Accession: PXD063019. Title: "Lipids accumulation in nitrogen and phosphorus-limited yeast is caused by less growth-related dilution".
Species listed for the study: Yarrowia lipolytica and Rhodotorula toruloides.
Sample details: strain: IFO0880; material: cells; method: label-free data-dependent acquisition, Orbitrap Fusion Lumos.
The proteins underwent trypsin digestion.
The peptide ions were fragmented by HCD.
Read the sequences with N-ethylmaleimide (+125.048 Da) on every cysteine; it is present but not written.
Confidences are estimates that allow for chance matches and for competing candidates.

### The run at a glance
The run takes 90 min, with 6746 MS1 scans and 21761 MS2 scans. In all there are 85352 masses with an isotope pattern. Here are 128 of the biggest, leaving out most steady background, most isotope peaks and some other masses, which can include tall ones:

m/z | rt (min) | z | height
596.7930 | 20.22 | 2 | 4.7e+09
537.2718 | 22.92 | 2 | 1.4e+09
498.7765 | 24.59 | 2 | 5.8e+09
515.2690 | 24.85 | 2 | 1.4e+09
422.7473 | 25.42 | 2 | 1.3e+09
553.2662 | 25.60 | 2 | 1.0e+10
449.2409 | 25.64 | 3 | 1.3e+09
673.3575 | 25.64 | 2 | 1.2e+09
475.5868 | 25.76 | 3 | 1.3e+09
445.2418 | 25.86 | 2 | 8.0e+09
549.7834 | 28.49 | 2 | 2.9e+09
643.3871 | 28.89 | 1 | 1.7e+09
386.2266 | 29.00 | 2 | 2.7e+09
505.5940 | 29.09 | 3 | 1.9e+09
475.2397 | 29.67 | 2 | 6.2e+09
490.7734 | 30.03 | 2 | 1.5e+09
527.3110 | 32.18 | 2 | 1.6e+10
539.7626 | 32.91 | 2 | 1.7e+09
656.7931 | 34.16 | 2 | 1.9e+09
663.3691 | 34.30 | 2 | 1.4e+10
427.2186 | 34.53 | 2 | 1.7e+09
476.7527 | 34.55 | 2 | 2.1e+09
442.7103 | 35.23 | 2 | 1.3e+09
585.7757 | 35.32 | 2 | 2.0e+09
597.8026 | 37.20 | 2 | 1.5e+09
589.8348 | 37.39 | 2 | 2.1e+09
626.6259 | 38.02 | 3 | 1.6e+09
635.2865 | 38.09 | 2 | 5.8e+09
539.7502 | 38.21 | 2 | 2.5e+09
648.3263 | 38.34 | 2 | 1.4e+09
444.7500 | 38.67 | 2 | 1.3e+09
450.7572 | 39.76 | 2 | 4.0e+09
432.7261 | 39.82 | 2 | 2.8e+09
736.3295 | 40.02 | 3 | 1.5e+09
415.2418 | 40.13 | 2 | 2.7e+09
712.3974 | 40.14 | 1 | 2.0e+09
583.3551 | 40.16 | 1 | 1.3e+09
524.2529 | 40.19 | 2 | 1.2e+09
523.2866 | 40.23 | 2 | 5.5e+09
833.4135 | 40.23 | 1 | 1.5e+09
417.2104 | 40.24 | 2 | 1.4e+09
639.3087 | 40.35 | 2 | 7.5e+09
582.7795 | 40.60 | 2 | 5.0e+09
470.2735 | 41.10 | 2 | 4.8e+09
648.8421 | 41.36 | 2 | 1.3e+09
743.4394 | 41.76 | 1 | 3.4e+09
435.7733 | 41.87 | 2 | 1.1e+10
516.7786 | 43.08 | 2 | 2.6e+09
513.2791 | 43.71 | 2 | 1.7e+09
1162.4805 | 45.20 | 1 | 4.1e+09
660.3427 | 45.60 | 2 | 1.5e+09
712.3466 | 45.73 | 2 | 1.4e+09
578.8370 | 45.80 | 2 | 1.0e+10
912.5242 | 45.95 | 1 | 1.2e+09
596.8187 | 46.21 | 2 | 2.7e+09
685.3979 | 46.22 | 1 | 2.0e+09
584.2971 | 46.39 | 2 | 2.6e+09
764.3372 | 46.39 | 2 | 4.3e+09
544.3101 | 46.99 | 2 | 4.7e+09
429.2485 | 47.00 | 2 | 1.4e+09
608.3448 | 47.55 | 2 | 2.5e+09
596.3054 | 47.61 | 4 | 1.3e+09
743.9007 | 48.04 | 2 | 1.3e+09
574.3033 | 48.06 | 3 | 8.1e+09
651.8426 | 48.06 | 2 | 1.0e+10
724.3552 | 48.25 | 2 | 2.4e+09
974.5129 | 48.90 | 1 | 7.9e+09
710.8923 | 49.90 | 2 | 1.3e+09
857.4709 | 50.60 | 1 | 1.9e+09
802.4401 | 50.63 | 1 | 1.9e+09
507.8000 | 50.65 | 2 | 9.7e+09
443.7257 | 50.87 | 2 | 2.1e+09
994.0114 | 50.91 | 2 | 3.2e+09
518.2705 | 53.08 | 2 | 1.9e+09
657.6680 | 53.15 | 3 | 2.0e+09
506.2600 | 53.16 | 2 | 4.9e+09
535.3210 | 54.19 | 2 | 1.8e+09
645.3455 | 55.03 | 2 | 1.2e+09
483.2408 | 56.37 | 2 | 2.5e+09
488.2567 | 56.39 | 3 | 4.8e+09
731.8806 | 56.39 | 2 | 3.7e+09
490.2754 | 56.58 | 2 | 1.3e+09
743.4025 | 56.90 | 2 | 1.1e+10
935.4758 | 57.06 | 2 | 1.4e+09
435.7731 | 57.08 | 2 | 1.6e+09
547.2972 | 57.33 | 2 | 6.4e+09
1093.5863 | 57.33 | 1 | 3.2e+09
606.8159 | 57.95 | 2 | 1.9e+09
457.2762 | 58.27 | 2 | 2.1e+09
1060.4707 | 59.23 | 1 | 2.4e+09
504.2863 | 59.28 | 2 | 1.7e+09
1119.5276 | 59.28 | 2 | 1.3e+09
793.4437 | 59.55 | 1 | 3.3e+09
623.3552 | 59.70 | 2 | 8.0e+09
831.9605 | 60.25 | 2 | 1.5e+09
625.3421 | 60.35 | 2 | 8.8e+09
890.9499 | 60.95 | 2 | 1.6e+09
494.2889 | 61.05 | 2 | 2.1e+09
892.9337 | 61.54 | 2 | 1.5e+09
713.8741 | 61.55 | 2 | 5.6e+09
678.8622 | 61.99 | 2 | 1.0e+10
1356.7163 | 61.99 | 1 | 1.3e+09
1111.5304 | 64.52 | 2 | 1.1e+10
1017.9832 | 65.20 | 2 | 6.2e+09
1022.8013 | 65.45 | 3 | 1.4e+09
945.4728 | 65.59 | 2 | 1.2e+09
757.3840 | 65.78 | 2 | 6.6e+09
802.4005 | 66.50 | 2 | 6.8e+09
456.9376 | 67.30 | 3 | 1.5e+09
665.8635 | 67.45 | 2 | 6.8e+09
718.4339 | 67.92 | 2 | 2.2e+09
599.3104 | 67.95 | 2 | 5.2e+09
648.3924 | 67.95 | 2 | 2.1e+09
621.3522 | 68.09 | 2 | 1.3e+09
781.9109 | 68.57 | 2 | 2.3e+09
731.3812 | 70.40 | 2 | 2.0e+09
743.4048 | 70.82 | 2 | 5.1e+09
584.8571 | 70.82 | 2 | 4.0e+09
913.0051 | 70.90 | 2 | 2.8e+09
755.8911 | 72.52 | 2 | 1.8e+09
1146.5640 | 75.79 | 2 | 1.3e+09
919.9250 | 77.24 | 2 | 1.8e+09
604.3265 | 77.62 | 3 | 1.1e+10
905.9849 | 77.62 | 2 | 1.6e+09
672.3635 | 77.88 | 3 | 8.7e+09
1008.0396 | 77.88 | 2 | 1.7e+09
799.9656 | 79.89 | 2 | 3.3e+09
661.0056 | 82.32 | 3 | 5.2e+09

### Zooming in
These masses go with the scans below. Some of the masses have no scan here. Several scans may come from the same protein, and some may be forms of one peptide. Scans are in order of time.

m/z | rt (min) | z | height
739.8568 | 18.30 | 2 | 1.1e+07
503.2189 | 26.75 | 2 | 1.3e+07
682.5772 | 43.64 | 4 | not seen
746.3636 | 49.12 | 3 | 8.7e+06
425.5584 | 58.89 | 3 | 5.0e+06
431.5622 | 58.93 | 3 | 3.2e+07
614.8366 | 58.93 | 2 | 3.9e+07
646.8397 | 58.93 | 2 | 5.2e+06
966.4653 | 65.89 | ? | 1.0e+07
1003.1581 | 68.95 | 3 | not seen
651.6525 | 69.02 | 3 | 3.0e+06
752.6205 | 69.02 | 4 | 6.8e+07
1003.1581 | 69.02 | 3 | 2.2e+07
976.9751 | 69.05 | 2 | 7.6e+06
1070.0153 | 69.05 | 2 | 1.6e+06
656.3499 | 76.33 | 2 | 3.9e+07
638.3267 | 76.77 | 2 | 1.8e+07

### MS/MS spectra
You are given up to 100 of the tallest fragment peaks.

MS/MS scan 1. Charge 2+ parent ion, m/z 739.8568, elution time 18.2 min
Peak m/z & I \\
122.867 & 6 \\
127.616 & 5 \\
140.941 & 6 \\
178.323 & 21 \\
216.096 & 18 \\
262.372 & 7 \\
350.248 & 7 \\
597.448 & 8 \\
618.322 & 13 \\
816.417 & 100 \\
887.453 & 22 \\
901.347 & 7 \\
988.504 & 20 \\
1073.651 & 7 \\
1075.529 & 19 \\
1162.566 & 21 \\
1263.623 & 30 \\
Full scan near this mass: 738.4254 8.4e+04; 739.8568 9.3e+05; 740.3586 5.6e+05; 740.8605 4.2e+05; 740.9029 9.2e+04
Annotation: 618.322 (y6), 816.417 (y8), 887.453 (y9), 988.504 (y10), 1075.529 (y11), 1162.566 (y12), 1263.623 (y13), 216.096 (b2)
Peptide matches: {"SQTSSTAPTPSATSR": "firm, 99%"}
Protein: CLASP N-terminal domain-containing protein (FGENESH: predicted gene_1.386, A0A0K3C7R7)

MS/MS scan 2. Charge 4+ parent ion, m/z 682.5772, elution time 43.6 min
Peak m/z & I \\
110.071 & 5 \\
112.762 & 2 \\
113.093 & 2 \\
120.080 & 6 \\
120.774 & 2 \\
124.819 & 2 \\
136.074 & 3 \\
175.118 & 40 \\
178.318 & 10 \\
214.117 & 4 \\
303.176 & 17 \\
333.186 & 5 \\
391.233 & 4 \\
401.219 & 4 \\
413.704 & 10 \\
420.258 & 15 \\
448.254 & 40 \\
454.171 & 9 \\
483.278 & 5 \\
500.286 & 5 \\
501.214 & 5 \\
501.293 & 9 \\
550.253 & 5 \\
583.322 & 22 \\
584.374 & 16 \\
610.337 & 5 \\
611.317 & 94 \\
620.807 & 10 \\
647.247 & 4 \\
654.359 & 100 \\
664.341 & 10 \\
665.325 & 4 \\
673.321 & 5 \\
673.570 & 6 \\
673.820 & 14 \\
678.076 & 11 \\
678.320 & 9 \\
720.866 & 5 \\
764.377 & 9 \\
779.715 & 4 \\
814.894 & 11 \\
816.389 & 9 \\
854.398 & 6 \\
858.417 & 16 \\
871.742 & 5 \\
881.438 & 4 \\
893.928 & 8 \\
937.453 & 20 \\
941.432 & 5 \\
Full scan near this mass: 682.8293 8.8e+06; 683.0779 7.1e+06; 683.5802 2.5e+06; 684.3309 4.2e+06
Annotation: 175.118 (y1), 333.186 (y3), 816.389 (y8), 620.807 (y12++), 720.866 (y14++), 764.377 (y15++), 814.894 (y16++), 858.417 (y17++), 893.928 (y18++), 937.453 (y19++), 871.742 (y25+++), 854.398 (b7), 941.432 (b8), 550.253 (b10++), 678.076 (parent-H2O++++), 678.320 (parent-NH3++++), 110.071 (immonium H)
Peptide matches: {"NEERDPLSASTSSLHSTVSSATHASR": "good, 90%"}
Protein: CLASP N-terminal domain-containing protein (FGENESH: predicted gene_1.386, A0A0K3C7R7)

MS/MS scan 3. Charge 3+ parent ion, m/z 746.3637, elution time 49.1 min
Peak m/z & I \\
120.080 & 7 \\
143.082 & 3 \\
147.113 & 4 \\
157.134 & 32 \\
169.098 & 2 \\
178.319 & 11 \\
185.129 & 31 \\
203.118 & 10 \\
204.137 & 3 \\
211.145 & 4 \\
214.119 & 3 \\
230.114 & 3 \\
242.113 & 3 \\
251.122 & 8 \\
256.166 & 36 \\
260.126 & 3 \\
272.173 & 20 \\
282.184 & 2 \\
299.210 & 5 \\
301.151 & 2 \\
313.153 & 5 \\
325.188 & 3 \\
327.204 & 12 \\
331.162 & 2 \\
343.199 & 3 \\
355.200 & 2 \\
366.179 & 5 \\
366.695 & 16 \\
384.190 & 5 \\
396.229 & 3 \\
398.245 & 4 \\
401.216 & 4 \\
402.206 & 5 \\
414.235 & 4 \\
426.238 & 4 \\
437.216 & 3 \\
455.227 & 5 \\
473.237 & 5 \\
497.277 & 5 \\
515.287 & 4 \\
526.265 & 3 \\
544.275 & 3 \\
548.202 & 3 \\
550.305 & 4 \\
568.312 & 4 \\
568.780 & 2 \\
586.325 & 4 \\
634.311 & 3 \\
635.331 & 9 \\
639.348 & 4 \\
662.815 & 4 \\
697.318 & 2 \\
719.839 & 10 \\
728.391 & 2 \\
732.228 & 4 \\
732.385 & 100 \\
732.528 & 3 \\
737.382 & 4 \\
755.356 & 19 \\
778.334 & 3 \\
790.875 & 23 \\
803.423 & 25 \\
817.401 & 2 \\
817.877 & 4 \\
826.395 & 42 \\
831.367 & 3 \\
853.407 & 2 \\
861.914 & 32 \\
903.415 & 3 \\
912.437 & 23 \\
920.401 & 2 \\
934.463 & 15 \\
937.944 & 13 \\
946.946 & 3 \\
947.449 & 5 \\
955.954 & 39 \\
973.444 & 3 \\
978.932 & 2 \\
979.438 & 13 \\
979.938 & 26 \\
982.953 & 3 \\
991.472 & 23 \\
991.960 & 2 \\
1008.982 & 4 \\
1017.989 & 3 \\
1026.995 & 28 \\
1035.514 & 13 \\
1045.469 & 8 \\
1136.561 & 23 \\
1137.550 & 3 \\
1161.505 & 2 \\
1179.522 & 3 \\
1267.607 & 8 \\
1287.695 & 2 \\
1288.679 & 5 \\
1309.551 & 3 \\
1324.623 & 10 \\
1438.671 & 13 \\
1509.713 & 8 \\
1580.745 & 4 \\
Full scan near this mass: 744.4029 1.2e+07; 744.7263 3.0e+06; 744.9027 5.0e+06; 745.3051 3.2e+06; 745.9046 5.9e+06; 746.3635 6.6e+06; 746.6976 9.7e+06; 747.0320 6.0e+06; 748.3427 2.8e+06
Annotation: 272.173 (y2), 401.216 (y3), 635.331 (y5), 732.385 (y6), 366.695 (y6++), 803.423 (y7), 934.463 (y8), 1035.514 (y9), 1136.561 (y10), 568.780 (y10++), 1267.607 (y11), 634.311 (y11++), 1324.623 (y12), 662.815 (y12++), 1438.671 (y13), 719.839 (y13++), 1509.713 (y14), 755.356 (y14++), 1580.745 (y15), 790.875 (y15++), 826.395 (y16++), 861.914 (y17++), 912.437 (y18++), 955.954 (y19++), 991.472 (y20++), 1026.995 (y21++), 185.129 (b2), 256.166 (b3), 327.204 (b4), 414.235 (b5), 515.287 (b6), 586.325 (b7), 728.391 (b9), 384.190 (y3-NH3), 817.877 (y16-NH3++), 853.407 (y17-NH3++), 946.946 (y19-H2O++), 947.449 (y19-NH3++), 982.953 (y20-NH3++), 1017.989 (y21-H2O++), 396.229 (b5-H2O), 497.277 (b6-H2O), 568.312 (b7-H2O), 639.348 (b8-H2O), 157.134 (a2), 299.210 (a4), 143.082 (internal-AA), 169.098 (internal-AP), 214.119 (internal-AAA), 230.114 (internal-AAS), 242.113 (internal-AST-H2O), 260.126 (internal-AST), 331.162 (internal-AAST), 343.199 (internal-LAAS)
Peptide matches: {"ALAASTAAAANGMTTMAPPHEPR": "firm, 99%"}
Protein: CLASP N-terminal domain-containing protein (FGENESH: predicted gene_1.386, A0A0K3C7R7)

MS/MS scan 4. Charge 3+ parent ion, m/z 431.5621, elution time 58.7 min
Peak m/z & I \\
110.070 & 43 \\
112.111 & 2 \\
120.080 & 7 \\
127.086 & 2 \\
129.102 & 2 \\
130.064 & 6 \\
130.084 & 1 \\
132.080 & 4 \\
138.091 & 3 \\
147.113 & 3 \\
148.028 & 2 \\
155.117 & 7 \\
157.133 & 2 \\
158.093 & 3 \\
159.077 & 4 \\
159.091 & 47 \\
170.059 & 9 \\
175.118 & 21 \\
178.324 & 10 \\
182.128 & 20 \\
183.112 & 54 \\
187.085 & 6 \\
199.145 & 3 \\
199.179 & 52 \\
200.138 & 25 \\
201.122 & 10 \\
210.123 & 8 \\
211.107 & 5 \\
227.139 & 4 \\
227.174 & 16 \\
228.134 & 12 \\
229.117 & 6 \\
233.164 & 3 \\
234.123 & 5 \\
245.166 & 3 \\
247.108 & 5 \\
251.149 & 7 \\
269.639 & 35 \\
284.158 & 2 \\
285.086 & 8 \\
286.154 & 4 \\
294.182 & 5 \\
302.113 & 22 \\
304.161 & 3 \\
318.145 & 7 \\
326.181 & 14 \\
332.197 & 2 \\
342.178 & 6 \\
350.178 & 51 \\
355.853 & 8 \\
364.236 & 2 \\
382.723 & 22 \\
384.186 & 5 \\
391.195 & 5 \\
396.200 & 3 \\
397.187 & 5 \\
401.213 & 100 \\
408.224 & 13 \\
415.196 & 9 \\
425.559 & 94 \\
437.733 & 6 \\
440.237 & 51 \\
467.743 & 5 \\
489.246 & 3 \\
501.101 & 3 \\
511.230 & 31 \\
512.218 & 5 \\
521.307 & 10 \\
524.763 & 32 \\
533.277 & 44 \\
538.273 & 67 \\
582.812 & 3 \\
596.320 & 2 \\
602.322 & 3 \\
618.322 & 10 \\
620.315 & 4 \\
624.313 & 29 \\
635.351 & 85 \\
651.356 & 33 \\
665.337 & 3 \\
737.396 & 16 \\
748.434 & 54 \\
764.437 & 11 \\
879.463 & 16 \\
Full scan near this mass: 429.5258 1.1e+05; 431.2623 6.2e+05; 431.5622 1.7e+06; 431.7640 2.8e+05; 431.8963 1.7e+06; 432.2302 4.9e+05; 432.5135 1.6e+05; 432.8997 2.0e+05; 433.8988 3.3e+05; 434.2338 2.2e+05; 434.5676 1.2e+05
Annotation: 175.118 (y1), 304.161 (y2), 401.213 (y3), 538.273 (y4), 269.639 (y4++), 651.356 (y5), 326.181 (y5++), 764.437 (y6), 382.723 (y6++), 879.463 (y7), 440.237 (y7++), 533.277 (y8++), 355.853 (y8+++), 582.812 (y9++), 228.134 (b2), 158.093 (y1-NH3), 286.154 (y2-H2O), 384.186 (y3-NH3), 524.763 (y8-NH3++), 210.123 (b2-H2O), 211.107 (b2-NH3), 396.200 (b3-H2O), 397.187 (b3-NH3), 511.230 (b4-H2O), 512.218 (b4-NH3), 624.313 (b5-H2O), 737.396 (b6-H2O), 437.733 (b7-H2O++), 200.138 (a2), 425.559 (parent-H2O+++), 201.122 (internal-DI-CO), 229.117 (internal-DI), 251.149 (internal-IH), 302.113 (internal-WD), 364.236 (internal-IIH), 415.196 (internal-WDI), 110.070 (immonium H), 159.091 (immonium W)
Peptide matches: {"QVWDIIHPER": "firm, 99%"}
Protein: Capsule protein, glycosyltransferase family 69 protein (Rt10032_c02g1112, A0A511KAS6)
Likely co-fragmented peptide: ILNINFK/2 at m/z 431.26, with 147.113 (y1), 227.174 (b2), 294.182 (y2), 408.224 (y3), 521.307 (y4), 635.351 (y5), 748.434 (y6)

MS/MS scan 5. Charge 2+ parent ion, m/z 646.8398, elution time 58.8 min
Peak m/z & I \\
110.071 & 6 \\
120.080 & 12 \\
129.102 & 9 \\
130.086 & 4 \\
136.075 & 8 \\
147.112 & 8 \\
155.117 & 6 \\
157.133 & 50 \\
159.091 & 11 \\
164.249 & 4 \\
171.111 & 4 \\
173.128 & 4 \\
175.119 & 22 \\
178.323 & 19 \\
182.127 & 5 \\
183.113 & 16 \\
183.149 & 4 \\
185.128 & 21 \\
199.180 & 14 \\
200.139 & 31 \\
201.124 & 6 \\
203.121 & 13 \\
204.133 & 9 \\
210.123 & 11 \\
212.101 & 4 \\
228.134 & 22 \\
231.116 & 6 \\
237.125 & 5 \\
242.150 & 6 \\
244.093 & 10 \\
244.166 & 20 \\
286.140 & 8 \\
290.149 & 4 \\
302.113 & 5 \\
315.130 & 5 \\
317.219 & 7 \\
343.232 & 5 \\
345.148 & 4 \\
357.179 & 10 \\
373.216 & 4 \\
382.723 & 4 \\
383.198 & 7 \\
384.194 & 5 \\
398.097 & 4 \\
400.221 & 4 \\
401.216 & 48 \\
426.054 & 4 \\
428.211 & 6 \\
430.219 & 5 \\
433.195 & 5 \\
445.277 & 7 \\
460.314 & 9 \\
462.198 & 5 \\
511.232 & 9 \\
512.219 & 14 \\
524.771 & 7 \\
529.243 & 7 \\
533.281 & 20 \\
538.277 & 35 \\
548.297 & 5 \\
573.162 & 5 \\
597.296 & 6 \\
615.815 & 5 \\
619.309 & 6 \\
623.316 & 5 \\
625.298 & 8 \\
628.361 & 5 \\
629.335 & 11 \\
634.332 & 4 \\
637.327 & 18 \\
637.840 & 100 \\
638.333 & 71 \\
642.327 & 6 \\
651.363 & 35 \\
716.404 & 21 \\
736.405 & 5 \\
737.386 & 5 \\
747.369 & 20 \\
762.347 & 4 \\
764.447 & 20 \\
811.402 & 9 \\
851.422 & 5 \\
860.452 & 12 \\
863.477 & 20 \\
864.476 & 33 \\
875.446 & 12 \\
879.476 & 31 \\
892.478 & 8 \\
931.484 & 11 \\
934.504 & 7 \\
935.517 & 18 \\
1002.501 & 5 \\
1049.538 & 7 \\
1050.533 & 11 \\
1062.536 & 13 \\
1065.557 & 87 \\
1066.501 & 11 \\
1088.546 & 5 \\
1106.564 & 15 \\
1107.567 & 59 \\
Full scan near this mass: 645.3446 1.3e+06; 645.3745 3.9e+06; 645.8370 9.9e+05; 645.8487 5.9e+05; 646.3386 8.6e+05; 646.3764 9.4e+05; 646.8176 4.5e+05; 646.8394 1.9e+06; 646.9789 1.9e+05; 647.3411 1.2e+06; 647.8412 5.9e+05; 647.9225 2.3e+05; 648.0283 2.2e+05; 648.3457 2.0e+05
Same neutral mass as scan 4, in a different charge state and at about the same time. The peaks in common include scan 4's y1, y3, y4, y5, y6, y6++, y7 and y8++.
Annotation: 175.119 (y1), 401.216 (y3), 538.277 (y4), 651.363 (y5), 764.447 (y6), 382.723 (y6++), 879.476 (y7), 1065.557 (y8), 533.281 (y8++), 228.134 (b2), 529.243 (b4), 642.327 (b5), 892.478 (b7), 384.194 (y3-NH3), 634.332 (y5-NH3), 524.771 (y8-NH3++), 210.123 (b2-H2O), 511.232 (b4-H2O), 512.219 (b4-NH3), 625.298 (b5-NH3), 875.446 (b7-NH3), 200.139 (a2), 864.476 (a7), 637.840 (parent-H2O++), 638.333 (parent-NH3++), 302.113 (internal-WD), 110.071 (immonium H), 159.091 (immonium W)
Peptide matches: {"QVWDIIHPER": "firm, 99%"}
Protein: Capsule protein, glycosyltransferase family 69 protein (Rt10032_c02g1112, A0A511KAS6)

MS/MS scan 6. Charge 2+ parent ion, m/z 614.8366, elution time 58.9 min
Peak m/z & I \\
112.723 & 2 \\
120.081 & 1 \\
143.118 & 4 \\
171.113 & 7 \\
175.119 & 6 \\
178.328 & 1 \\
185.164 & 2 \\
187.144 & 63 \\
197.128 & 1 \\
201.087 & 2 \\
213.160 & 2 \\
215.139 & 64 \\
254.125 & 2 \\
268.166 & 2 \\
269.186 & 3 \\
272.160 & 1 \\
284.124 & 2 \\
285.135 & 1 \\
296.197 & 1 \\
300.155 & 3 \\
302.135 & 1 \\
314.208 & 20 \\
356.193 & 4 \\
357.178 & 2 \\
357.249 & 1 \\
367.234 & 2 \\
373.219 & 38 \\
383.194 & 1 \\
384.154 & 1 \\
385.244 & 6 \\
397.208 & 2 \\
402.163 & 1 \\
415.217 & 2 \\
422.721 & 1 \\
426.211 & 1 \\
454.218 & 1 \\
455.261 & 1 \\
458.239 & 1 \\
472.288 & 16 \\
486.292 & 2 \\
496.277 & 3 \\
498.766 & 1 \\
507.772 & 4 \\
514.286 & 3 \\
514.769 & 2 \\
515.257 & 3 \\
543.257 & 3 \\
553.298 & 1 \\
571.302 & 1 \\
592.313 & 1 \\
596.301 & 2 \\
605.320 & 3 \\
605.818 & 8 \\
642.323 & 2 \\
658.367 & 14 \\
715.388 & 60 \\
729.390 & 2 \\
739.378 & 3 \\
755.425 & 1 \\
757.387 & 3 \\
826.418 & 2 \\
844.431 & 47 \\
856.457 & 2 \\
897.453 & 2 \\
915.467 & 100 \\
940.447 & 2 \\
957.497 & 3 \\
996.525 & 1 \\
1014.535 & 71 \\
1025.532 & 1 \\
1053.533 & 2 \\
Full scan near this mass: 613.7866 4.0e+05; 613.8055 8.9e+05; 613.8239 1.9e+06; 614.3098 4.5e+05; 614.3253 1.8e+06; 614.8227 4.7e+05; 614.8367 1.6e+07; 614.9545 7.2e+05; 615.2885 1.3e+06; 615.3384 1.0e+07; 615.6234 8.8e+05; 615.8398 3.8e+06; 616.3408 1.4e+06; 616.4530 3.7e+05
Annotation: 175.119 (y1), 373.219 (y3), 472.288 (y4), 658.367 (y5), 715.388 (y6), 844.431 (y7), 422.721 (y7++), 915.467 (y8), 458.239 (y8++), 1014.535 (y9), 507.772 (y9++), 215.139 (b2), 314.208 (b3), 385.244 (b4), 514.286 (b5), 757.387 (b7), 856.457 (b8), 356.193 (y3-NH3), 455.261 (y4-NH3), 826.418 (y7-H2O), 897.453 (y8-H2O), 996.525 (y9-H2O), 498.766 (y9-H2O++), 197.128 (b2-H2O), 296.197 (b3-H2O), 367.234 (b4-H2O), 496.277 (b5-H2O), 553.298 (b6-H2O), 739.378 (b7-H2O), 187.144 (a2), 357.249 (a4), 486.292 (a5), 729.390 (a7), 143.118 (internal-VA-CO), 171.113 (internal-VA), 185.164 (internal-LV-CO), 201.087 (internal-AE), 213.160 (internal-LV), 300.155 (internal-VAE), 357.178 (internal-VAEG)
Peptide matches: {"TLVAEGWVPTR": "firm, 99%"}
Protein: V-type proton ATPase subunit a (AAT19DRAFT_15309, A0A2T0A6V0)

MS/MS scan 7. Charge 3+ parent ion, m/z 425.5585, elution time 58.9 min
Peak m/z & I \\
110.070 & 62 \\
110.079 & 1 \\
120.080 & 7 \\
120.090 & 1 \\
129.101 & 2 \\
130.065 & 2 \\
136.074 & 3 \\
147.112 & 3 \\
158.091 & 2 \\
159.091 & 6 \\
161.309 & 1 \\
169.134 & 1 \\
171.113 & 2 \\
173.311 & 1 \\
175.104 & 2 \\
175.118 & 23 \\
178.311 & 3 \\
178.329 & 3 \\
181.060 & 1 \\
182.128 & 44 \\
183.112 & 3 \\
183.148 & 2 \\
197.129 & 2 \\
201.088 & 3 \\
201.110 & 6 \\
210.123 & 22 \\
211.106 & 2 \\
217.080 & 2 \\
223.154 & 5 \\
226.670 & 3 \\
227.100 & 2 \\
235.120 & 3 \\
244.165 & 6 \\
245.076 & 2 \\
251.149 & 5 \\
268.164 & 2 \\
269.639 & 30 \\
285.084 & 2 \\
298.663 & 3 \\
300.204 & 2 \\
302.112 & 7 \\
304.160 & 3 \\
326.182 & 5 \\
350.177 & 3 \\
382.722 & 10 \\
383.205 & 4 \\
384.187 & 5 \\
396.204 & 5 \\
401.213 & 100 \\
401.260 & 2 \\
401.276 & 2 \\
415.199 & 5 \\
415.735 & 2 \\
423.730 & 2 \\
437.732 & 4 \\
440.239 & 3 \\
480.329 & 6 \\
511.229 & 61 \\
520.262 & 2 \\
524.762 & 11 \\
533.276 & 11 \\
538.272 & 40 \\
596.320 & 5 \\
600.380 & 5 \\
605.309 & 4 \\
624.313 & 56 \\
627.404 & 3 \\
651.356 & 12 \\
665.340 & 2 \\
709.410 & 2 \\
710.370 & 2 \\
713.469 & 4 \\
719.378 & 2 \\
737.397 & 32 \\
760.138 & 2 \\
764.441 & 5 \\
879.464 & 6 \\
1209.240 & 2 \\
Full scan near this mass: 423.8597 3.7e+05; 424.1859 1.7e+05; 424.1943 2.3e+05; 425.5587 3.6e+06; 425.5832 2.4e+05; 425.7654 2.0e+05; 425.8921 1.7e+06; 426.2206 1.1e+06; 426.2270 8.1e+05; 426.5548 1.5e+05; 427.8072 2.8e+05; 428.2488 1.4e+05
Annotation: -
Peptide matches: unassigned

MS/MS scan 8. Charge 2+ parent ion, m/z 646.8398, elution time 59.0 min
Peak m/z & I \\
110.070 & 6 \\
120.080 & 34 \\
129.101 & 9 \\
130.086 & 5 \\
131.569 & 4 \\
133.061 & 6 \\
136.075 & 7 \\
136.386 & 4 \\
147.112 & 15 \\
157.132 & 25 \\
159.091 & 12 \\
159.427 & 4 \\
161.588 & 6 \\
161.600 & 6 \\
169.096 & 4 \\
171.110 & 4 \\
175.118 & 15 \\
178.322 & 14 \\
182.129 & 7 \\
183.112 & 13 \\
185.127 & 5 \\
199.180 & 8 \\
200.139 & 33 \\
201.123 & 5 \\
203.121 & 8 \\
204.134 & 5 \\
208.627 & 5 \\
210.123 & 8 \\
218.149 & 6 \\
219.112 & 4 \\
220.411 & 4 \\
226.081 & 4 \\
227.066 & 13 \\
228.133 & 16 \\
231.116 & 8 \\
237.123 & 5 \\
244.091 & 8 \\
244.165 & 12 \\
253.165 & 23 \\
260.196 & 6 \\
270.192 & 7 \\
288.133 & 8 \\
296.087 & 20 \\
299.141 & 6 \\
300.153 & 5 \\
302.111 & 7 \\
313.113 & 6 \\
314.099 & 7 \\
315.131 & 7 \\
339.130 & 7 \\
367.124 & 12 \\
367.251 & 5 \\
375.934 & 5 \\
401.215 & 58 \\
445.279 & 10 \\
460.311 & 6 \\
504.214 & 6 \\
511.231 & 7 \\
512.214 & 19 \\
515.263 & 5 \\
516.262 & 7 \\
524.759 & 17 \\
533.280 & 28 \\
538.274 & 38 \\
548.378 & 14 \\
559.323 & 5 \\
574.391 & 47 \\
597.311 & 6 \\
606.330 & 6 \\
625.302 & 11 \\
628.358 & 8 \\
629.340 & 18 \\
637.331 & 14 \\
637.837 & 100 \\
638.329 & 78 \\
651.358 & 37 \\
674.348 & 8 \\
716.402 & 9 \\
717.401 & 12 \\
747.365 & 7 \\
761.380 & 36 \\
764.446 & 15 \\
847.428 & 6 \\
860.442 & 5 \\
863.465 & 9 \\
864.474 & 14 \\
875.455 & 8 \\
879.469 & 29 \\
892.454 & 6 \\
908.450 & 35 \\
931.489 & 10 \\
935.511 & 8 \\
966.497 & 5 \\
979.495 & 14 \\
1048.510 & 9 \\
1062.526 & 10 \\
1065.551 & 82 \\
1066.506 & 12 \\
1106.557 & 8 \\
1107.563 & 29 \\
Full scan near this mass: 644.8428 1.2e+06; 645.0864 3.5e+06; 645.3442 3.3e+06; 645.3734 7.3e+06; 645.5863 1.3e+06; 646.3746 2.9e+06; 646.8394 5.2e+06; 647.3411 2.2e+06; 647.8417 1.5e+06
The same precursor as scan 5 and at about the same time. The peaks in common include scan 5's y1, y3, y4, y5, y6, y7, y8 and y8++.
Annotation: 175.118 (y1), 401.215 (y3), 538.274 (y4), 651.358 (y5), 764.446 (y6), 879.469 (y7), 1065.551 (y8), 533.280 (y8++), 228.133 (b2), 892.454 (b7), 1048.510 (y8-NH3), 524.759 (y8-NH3++), 210.123 (b2-H2O), 511.231 (b4-H2O), 512.214 (b4-NH3), 625.302 (b5-NH3), 875.455 (b7-NH3), 200.139 (a2), 864.474 (a7), 637.837 (parent-H2O++), 638.329 (parent-NH3++), 110.070 (immonium H), 159.091 (immonium W)
Peptide matches: {"QVWDIIHPER": "firm, 99%"}
Protein: Capsule protein, glycosyltransferase family 69 protein (Rt10032_c02g1112, A0A511KAS6)

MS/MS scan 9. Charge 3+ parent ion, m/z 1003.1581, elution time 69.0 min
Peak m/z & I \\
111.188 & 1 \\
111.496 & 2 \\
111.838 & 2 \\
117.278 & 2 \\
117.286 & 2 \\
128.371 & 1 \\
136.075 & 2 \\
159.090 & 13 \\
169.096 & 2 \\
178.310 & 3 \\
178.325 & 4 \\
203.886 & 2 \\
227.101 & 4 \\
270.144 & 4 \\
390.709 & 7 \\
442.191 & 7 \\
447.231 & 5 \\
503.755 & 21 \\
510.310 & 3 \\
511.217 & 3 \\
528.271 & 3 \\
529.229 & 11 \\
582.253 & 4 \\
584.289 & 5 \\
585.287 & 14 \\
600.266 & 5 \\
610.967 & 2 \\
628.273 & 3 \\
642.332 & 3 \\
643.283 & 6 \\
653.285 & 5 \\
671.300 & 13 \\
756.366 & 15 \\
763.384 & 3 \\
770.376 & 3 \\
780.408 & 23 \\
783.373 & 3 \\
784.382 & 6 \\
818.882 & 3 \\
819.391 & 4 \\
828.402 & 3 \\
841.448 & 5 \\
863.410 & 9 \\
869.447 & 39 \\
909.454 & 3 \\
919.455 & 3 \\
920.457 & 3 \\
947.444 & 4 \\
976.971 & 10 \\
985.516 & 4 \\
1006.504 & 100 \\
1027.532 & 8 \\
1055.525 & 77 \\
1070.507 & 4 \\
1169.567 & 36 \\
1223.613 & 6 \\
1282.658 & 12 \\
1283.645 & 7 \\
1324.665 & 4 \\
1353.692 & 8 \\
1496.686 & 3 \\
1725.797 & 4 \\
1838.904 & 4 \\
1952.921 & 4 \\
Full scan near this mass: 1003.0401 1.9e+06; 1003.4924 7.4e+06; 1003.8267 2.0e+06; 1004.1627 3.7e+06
Annotation: 447.231 (y4), 584.289 (y5), 780.408 (y7), 390.709 (y7++), 909.454 (y8), 1006.504 (y9), 503.755 (y9++), 1169.567 (y10), 585.287 (y10++), 1282.658 (y11), 1353.692 (y12), 1952.921 (y19), 976.971 (y19++), 529.229 (b5), 643.283 (b6), 756.366 (b7), 869.447 (b8), 1055.525 (b9), 528.271 (b9++), 1223.613 (b11), 1324.665 (b12), 1725.797 (b17), 863.410 (b17++), 1838.904 (b18), 763.384 (y7-NH3), 919.455 (y18-H2O++), 783.373 (b15-H2O++), 818.882 (b16-H2O++), 819.391 (b16-NH3++), 841.448 (a8), 1027.532 (a9), 169.096 (internal-PA), 227.101 (internal-PE), 270.144 (internal-PAT), 442.191 (internal-PATGD), 510.310 (internal-ILWP), 136.075 (immonium Y), 159.090 (immonium W)
Peptide matches: {"RDAADNILWPATGDSAALYPEPVHNTGR": "firm, 99%"}
Protein: BY PROTMAP: gi|342319870|gb|EGU11815.1| Proteophosphoglycan ppg4 [Rhodotorula glutinis ATCC 204091] (FGENESH: predicted gene_3.269, A0A0K3CBE7)

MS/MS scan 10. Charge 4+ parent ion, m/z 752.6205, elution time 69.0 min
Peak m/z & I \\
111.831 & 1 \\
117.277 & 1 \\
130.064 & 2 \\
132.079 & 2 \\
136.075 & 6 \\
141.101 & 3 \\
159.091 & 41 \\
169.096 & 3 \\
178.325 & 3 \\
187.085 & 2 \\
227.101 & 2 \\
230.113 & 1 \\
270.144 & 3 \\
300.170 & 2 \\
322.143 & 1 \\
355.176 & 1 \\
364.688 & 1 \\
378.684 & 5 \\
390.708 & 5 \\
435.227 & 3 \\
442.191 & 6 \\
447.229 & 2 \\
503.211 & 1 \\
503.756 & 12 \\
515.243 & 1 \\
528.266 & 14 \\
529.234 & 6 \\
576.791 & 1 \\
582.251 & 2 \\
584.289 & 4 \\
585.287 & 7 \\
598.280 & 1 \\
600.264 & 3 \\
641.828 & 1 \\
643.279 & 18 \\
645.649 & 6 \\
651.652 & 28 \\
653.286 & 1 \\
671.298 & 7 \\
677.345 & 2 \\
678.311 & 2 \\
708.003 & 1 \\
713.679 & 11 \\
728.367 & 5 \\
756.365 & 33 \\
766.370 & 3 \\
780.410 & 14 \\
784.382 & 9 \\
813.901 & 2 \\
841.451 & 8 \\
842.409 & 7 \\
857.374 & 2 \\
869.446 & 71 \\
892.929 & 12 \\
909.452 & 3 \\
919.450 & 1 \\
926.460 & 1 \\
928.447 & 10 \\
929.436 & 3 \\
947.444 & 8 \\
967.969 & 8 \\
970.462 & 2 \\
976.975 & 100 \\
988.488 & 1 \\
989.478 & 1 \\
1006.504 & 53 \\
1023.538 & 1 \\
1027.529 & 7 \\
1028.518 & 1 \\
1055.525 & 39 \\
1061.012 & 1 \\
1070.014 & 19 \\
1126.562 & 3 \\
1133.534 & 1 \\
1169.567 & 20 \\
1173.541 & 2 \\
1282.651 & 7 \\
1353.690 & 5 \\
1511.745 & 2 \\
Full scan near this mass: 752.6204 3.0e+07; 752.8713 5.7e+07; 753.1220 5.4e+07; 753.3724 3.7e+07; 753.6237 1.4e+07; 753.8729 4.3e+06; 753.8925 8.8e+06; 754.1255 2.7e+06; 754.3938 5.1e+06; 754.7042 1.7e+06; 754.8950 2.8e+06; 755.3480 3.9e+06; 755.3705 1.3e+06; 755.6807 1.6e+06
Same neutral mass as scan 9, at another charge and at about the same time. Recurring here: that scan's y8, y9, y9++, y10, y10++, y11, y12 and y19++.
Annotation: 447.229 (y4), 584.289 (y5), 780.410 (y7), 390.708 (y7++), 909.452 (y8), 1006.504 (y9), 503.756 (y9++), 1169.567 (y10), 585.287 (y10++), 1282.651 (y11), 641.828 (y11++), 1353.690 (y12), 677.345 (y12++), 1511.745 (y14), 813.901 (y15++), 842.409 (y16++), 892.929 (y17++), 928.447 (y18++), 976.975 (y19++), 651.652 (y19+++), 1070.014 (y20++), 713.679 (y20+++), 1126.562 (y21++), 529.234 (b5), 643.279 (b6), 322.143 (b6++), 756.365 (b7), 378.684 (b7++), 869.446 (b8), 435.227 (b8++), 1055.525 (b9), 528.266 (b9++), 576.791 (b10++), 988.488 (y9-H2O), 989.478 (y9-NH3), 919.450 (y18-H2O++), 967.969 (y19-H2O++), 1061.012 (y20-H2O++), 728.367 (a7), 841.451 (a8), 1027.529 (a9), 141.101 (internal-PA-CO), 169.096 (internal-PA), 227.101 (internal-PE), 230.113 (internal-ATG), 270.144 (internal-PAT), 300.170 (internal-LW), 355.176 (internal-WPA), 442.191 (internal-PATGD), 136.075 (immonium Y), 159.091 (immonium W)
Peptide matches: {"RDAADNILWPATGDSAALYPEPVHNTGR": "firm, 99%"}
Protein: BY PROTMAP: gi|342319870|gb|EGU11815.1| Proteophosphoglycan ppg4 [Rhodotorula glutinis ATCC 204091] (FGENESH: predicted gene_3.269, A0A0K3CBE7)

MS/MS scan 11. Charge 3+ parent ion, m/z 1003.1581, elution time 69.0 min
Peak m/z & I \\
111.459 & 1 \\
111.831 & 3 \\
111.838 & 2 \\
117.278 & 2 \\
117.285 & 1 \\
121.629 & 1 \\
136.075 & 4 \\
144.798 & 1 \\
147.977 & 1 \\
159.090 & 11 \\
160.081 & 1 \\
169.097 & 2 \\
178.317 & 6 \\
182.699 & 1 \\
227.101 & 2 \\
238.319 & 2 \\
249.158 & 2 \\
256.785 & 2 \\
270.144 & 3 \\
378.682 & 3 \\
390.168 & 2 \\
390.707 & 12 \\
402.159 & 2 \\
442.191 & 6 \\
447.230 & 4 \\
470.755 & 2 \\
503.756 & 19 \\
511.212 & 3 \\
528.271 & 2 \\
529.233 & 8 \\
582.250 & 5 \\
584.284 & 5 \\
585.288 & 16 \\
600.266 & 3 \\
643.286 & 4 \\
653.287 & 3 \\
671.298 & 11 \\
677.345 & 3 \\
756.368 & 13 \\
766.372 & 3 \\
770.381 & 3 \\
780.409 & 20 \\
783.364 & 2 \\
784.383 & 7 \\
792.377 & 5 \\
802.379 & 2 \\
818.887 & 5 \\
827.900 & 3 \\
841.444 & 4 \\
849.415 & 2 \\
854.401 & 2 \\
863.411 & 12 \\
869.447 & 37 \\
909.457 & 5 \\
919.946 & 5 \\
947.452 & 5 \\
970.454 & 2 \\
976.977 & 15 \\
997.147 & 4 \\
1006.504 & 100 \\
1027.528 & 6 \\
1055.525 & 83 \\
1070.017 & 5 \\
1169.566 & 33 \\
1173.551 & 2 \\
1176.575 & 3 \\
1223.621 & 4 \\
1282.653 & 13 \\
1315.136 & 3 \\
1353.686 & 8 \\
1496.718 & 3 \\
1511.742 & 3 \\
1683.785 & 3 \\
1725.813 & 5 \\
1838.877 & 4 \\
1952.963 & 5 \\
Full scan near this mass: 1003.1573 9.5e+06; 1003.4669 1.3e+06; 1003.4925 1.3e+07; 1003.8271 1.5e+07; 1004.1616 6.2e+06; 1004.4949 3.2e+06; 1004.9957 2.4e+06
The same precursor as scan 9 and at about the same time. The peaks in common include that scan's y8, y9, y9++, y10, y10++, y11, y12 and y19++.
Annotation: 447.230 (y4), 584.284 (y5), 780.409 (y7), 390.707 (y7++), 909.457 (y8), 1006.504 (y9), 503.756 (y9++), 1169.566 (y10), 585.288 (y10++), 1282.653 (y11), 1353.686 (y12), 677.345 (y12++), 1511.742 (y14), 1683.785 (y16), 1952.963 (y19), 976.977 (y19++), 1070.017 (y20++), 529.233 (b5), 643.286 (b6), 756.368 (b7), 378.682 (b7++), 869.447 (b8), 1055.525 (b9), 528.271 (b9++), 1223.621 (b11), 1496.718 (b14), 792.377 (b15++), 827.900 (b16++), 1725.813 (b17), 863.411 (b17++), 1838.877 (b18), 919.946 (b18++), 783.364 (b15-H2O++), 818.887 (b16-H2O++), 854.401 (b17-H2O++), 1027.528 (a9), 997.147 (parent-H2O+++), 169.097 (internal-PA), 227.101 (internal-PE), 270.144 (internal-PAT), 390.168 (internal-YPE), 442.191 (internal-PATGD), 136.075 (immonium Y), 159.090 (immonium W)
Peptide matches: {"RDAADNILWPATGDSAALYPEPVHNTGR": "firm, 99%"}
Protein: BY PROTMAP: gi|342319870|gb|EGU11815.1| Proteophosphoglycan ppg4 [Rhodotorula glutinis ATCC 204091] (FGENESH: predicted gene_3.269, A0A0K3CBE7)

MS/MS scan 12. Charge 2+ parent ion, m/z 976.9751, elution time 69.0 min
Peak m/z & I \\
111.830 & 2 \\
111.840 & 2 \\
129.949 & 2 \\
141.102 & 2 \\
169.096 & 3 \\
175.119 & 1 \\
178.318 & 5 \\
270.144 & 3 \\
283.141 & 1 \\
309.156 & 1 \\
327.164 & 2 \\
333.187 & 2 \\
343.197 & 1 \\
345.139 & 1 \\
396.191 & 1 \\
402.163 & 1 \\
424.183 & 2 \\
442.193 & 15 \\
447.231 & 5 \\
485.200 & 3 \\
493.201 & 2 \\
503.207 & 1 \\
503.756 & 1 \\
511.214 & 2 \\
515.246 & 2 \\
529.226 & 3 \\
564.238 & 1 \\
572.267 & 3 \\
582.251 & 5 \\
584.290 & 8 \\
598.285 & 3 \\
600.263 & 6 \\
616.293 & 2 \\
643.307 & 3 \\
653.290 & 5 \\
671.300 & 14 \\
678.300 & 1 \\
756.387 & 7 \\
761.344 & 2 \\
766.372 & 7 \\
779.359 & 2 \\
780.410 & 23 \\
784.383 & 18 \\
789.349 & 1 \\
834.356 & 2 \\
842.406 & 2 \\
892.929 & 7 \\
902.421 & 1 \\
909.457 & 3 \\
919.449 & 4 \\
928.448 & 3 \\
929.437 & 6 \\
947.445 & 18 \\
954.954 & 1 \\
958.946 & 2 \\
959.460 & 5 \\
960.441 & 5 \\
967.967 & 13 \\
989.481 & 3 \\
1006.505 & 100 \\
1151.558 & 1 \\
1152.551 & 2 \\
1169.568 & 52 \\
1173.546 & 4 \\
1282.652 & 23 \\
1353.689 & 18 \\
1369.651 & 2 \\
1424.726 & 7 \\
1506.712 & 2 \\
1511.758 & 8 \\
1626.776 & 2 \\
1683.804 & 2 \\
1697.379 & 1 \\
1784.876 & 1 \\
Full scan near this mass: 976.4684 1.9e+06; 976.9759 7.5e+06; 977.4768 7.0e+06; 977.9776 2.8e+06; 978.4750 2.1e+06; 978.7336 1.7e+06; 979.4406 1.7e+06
Against scan 9, the neutral mass is about 1054.52 Da lighter. Shared peaks include scan 9's y5, y7, y8, y9, y9++, y10, y11 and y12. Shifted by that mass: that scan's b11 to 169.096 (b2 here), b12 to 270.144 (b3 here), b18 to 784.383 (b9 here).
Annotation: 175.119 (y1), 333.187 (y3), 447.231 (y4), 584.290 (y5), 780.410 (y7), 909.457 (y8), 1006.505 (y9), 503.756 (y9++), 1169.568 (y10), 1282.652 (y11), 1353.689 (y12), 1424.726 (y13), 1511.758 (y14), 756.387 (y14++), 1626.776 (y15), 1683.804 (y16), 842.406 (y16++), 892.929 (y17++), 928.448 (y18++), 169.096 (b2), 270.144 (b3), 327.164 (b4), 442.193 (b5), 529.226 (b6), 600.263 (b7), 671.300 (b8), 784.383 (b9), 947.445 (b10), 1173.546 (b12), 1369.651 (b14), 1506.712 (b15), 989.481 (y9-NH3), 1151.558 (y10-H2O), 1152.551 (y10-NH3), 919.449 (y18-H2O++), 309.156 (b4-H2O), 424.183 (b5-H2O), 511.214 (b6-H2O), 582.251 (b7-H2O), 653.290 (b8-H2O), 766.372 (b9-H2O), 929.437 (b10-H2O), 141.102 (a2), 572.267 (a7), 643.307 (a8), 967.967 (parent-H2O++), 343.197 (internal-SAAL), 345.139 (internal-ATGD)
Peptide matches: {"PATGDSAALYPEPVHNTGR": "firm, 99%"}
Protein: BY PROTMAP: gi|342319870|gb|EGU11815.1| Proteophosphoglycan ppg4 [Rhodotorula glutinis ATCC 204091] (FGENESH: predicted gene_3.269, A0A0K3CBE7)

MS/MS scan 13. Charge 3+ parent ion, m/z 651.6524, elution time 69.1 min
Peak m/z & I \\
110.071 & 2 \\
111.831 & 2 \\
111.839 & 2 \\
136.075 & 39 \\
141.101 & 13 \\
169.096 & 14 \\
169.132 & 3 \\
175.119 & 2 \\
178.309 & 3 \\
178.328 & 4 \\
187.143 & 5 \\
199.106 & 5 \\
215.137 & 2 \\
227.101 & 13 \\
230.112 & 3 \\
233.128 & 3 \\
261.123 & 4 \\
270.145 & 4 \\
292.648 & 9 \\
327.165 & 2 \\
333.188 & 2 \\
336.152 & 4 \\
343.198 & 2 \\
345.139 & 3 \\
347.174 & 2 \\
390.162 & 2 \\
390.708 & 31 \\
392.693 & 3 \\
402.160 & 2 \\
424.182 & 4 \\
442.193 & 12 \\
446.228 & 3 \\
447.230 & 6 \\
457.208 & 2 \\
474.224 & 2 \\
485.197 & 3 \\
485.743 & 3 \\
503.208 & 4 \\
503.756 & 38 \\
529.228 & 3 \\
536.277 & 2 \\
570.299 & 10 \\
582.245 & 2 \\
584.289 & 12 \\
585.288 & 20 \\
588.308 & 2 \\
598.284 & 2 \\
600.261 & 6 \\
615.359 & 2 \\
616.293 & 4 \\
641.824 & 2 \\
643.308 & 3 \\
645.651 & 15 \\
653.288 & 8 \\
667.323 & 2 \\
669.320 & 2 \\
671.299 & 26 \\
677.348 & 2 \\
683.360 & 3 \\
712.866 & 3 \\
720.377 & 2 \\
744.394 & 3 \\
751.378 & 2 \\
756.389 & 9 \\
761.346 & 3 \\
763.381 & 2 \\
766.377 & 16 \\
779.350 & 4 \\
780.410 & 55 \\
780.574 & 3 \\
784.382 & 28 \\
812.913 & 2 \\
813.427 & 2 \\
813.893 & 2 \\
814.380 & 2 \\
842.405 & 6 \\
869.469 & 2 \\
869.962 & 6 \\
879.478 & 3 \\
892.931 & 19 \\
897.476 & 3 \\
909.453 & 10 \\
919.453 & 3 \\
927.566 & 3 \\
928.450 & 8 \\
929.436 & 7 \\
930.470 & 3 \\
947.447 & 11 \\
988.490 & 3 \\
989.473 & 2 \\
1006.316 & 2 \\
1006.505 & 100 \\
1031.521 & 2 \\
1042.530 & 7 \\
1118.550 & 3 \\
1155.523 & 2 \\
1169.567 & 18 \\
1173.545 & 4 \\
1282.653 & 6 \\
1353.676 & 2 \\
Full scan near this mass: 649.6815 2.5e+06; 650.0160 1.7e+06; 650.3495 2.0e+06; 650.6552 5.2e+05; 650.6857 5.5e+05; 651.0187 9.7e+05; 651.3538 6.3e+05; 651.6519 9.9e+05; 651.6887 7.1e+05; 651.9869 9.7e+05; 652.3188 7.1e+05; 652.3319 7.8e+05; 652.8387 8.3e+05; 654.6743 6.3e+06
The same neutral mass as scan 12, in a different charge state and at about the same time. Recurring here: scan 12's y9, y9++, y10, y11, y14++, y16++, y17++ and y18++.
Annotation: 175.119 (y1), 333.188 (y3), 447.230 (y4), 584.289 (y5), 292.648 (y5++), 683.360 (y6), 780.410 (y7), 390.708 (y7++), 909.453 (y8), 1006.505 (y9), 503.756 (y9++), 1169.567 (y10), 585.288 (y10++), 1282.653 (y11), 641.824 (y11++), 677.348 (y12++), 712.866 (y13++), 756.389 (y14++), 813.893 (y15++), 842.405 (y16++), 892.931 (y17++), 928.450 (y18++), 169.096 (b2), 270.145 (b3), 327.165 (b4), 442.193 (b5), 529.228 (b6), 600.261 (b7), 671.299 (b8), 784.382 (b9), 947.447 (b10), 1173.545 (b12), 763.381 (y7-NH3), 446.228 (y8-H2O++), 988.490 (y9-H2O), 989.473 (y9-NH3), 424.182 (b5-H2O), 582.245 (b7-H2O), 653.288 (b8-H2O), 766.377 (b9-H2O), 929.436 (b10-H2O), 1155.523 (b12-H2O), 141.101 (a2), 643.308 (a8), 919.453 (a10), 645.651 (parent-H2O+++), 199.106 (internal-PE-CO), 227.101 (internal-PE), 230.112 (internal-ATG), 233.128 (internal-YP-CO), 261.123 (internal-YP), 343.198 (internal-SAAL), 345.139 (internal-ATGD), 110.071 (immonium H), 136.075 (immonium Y)
Peptide matches: {"PATGDSAALYPEPVHNTGR": "firm, 99%"}
Protein: BY PROTMAP: gi|342319870|gb|EGU11815.1| Proteophosphoglycan ppg4 [Rhodotorula glutinis ATCC 204091] (FGENESH: predicted gene_3.269, A0A0K3CBE7)

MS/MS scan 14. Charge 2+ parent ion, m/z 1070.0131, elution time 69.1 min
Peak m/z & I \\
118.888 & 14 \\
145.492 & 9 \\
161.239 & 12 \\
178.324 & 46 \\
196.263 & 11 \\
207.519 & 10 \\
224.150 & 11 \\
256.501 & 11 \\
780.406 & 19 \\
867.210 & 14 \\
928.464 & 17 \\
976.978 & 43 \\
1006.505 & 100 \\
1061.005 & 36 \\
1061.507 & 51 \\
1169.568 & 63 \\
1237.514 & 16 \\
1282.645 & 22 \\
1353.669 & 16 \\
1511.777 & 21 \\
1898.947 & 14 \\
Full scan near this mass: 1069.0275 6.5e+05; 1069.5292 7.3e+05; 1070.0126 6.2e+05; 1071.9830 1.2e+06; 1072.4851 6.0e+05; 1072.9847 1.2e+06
Against scan 12, this peptide measures about 186.08 Da heavier. The two peak together, so the shorter may have broken off the longer in the ion source. Recurring here: that scan's y7, y9, y10, y11, y12, y14 and y18++.
Annotation: 780.406 (y7), 1006.505 (y9), 1169.568 (y10), 1282.645 (y11), 1353.669 (y12), 1511.777 (y14), 928.464 (y18++), 976.978 (y19++), 1061.005 (parent-H2O++), 1061.507 (parent-NH3++)
Peptide matches: {"WPATGDSAALYPEPVHNTGR": "good, 90%"}
Protein: BY PROTMAP: gi|342319870|gb|EGU11815.1| Proteophosphoglycan ppg4 [Rhodotorula glutinis ATCC 204091] (FGENESH: predicted gene_3.269, A0A0K3CBE7)

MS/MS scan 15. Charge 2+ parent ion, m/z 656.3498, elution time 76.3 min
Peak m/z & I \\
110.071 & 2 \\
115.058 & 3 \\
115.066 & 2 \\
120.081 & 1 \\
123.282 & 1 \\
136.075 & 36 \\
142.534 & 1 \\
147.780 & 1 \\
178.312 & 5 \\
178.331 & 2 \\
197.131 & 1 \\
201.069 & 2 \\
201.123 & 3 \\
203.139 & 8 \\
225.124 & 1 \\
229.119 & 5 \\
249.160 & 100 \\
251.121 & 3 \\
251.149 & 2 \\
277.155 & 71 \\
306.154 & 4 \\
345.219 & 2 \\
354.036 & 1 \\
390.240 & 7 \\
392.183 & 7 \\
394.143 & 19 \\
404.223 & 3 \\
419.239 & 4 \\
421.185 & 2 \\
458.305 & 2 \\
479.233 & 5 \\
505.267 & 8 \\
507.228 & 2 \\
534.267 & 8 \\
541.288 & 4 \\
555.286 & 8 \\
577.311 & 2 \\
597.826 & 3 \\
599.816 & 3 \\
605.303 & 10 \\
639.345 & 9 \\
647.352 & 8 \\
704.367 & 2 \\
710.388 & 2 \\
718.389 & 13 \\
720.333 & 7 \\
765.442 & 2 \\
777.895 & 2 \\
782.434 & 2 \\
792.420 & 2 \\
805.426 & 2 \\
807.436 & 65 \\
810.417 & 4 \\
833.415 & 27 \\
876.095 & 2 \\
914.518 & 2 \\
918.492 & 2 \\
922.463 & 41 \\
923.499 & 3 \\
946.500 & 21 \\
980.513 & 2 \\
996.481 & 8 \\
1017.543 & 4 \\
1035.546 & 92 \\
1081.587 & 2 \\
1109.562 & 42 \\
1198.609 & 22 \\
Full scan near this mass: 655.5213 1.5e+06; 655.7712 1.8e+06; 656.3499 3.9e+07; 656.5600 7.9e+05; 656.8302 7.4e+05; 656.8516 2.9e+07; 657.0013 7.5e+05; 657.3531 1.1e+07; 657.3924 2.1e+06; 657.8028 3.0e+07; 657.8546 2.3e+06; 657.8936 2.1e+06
Annotation: -
Peptide matches: unidentified

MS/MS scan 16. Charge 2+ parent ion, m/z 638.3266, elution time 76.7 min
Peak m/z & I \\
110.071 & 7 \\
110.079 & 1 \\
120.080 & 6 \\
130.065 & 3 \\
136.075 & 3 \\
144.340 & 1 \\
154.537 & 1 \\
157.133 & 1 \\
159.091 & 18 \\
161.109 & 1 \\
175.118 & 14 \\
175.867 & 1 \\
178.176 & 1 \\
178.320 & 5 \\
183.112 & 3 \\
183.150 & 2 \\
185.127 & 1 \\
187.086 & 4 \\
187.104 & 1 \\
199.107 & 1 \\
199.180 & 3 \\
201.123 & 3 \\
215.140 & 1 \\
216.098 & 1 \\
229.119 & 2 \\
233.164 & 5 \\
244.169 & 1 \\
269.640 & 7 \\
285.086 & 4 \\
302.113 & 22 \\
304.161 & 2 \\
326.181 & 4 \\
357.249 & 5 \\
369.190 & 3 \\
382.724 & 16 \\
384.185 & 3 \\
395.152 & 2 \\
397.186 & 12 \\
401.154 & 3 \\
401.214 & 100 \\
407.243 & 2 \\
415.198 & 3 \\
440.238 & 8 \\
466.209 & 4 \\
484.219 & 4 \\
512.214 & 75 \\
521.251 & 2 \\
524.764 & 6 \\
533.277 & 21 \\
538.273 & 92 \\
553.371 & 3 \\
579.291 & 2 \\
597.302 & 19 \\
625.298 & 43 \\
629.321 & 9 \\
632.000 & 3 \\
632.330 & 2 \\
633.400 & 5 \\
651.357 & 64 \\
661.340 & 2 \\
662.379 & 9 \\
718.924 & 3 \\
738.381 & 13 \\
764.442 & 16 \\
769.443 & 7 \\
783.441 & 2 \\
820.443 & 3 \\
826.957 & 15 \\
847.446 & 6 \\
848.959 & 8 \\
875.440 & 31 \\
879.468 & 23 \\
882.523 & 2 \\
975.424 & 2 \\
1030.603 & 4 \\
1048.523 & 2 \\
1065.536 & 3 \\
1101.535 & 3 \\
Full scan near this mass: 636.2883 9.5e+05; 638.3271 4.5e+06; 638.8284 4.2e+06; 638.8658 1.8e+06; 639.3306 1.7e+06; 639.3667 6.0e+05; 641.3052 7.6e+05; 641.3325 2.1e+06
Compared with scan 4, this peptide measures about 17.03 Da lighter. Recurring here: scan 4's y4, y5, y5++, y6, y6++, y7, y7++ and y8++.
Annotation: 175.118 (y1), 304.161 (y2), 401.214 (y3), 538.273 (y4), 651.357 (y5), 326.181 (y5++), 764.442 (y6), 382.724 (y6++), 879.468 (y7), 440.238 (y7++), 533.277 (y8++), 397.186 (b3), 512.214 (b4), 625.298 (b5), 738.381 (b6), 875.440 (b7), 1101.535 (b9), 384.185 (y3-NH3), 521.251 (y4-NH3), 1048.523 (y8-NH3), 524.764 (y8-NH3++), 183.112 (a2), 369.190 (a3), 484.219 (a4), 597.302 (a5), 847.446 (a7), 629.321 (parent-H2O++), 201.123 (internal-DI-CO), 229.119 (internal-DI), 302.113 (internal-WD), 415.198 (internal-WDI), 110.071 (immonium H), 159.091 (immonium W)
Peptide matches: {"[-17.0265]-QVWDIIHPER": "firm, 99%"}
Protein: Capsule protein, glycosyltransferase family 69 protein (Rt10032_c02g1112, A0A511KAS6)

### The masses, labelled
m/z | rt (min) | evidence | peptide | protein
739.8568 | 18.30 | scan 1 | SQTSSTAPTPSATSR | CLASP N-terminal domain-containing protein (A0A0K3C7R7)
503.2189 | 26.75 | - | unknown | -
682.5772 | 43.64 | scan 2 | NEERDPLSASTSSLHSTVSSATHASR | CLASP N-terminal domain-containing protein (A0A0K3C7R7)
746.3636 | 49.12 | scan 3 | ALAASTAAAANGMTTMAPPHEPR | CLASP N-terminal domain-containing protein (A0A0K3C7R7)
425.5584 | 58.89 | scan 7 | unknown | -
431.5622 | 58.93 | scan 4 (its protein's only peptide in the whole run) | QVWDIIHPER | Capsule protein, glycosyltransferase family 69 protein (A0A511KAS6) (rests on one peptide)
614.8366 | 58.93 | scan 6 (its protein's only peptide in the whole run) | TLVAEGWVPTR | V-type proton ATPase subunit a (A0A2T0A6V0) (rests on one peptide)
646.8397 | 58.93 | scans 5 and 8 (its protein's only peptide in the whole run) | QVWDIIHPER | Capsule protein, glycosyltransferase family 69 protein (A0A511KAS6) (rests on one peptide)
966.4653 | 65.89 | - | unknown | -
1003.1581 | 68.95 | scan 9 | RDAADNILWPATGDSAALYPEPVHNTGR | BY PROTMAP: gi|342319870|gb|EGU11815.1| Proteophosphoglycan ppg4 [Rhodotorula glutinis ATCC 204091] (A0A0K3CBE7)
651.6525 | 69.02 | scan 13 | PATGDSAALYPEPVHNTGR | BY PROTMAP: gi|342319870|gb|EGU11815.1| Proteophosphoglycan ppg4 [Rhodotorula glutinis ATCC 204091] (A0A0K3CBE7)
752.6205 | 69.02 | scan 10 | RDAADNILWPATGDSAALYPEPVHNTGR | BY PROTMAP: gi|342319870|gb|EGU11815.1| Proteophosphoglycan ppg4 [Rhodotorula glutinis ATCC 204091] (A0A0K3CBE7)
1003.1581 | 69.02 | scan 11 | RDAADNILWPATGDSAALYPEPVHNTGR | BY PROTMAP: gi|342319870|gb|EGU11815.1| Proteophosphoglycan ppg4 [Rhodotorula glutinis ATCC 204091] (A0A0K3CBE7)
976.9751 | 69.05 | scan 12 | PATGDSAALYPEPVHNTGR | BY PROTMAP: gi|342319870|gb|EGU11815.1| Proteophosphoglycan ppg4 [Rhodotorula glutinis ATCC 204091] (A0A0K3CBE7)
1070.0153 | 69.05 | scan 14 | WPATGDSAALYPEPVHNTGR | BY PROTMAP: gi|342319870|gb|EGU11815.1| Proteophosphoglycan ppg4 [Rhodotorula glutinis ATCC 204091] (A0A0K3CBE7)
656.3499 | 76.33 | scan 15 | unknown | -
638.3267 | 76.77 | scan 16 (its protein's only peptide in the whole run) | [-17.0265]-QVWDIIHPER | Capsule protein, glycosyltransferase family 69 protein (A0A511KAS6) (rests on one peptide)

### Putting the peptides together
- Scans 1, 2 and 3: 3 peptides of CLASP N-terminal domain-containing protein (FGENESH: predicted gene_1.386, A0A0K3C7R7). These scans cover residues 377-402, 423-445 and 478-492 of its 1398 residues.
- Scans 9, 10, 11, 12, 13 and 14: 3 peptides of BY PROTMAP: gi|342319870|gb|EGU11815.1| Proteophosphoglycan ppg4 [Rhodotorula glutinis ATCC 204091] (FGENESH: predicted gene_3.269, A0A0K3CBE7). These scans cover residues 1140-1167 of its 1372 residues.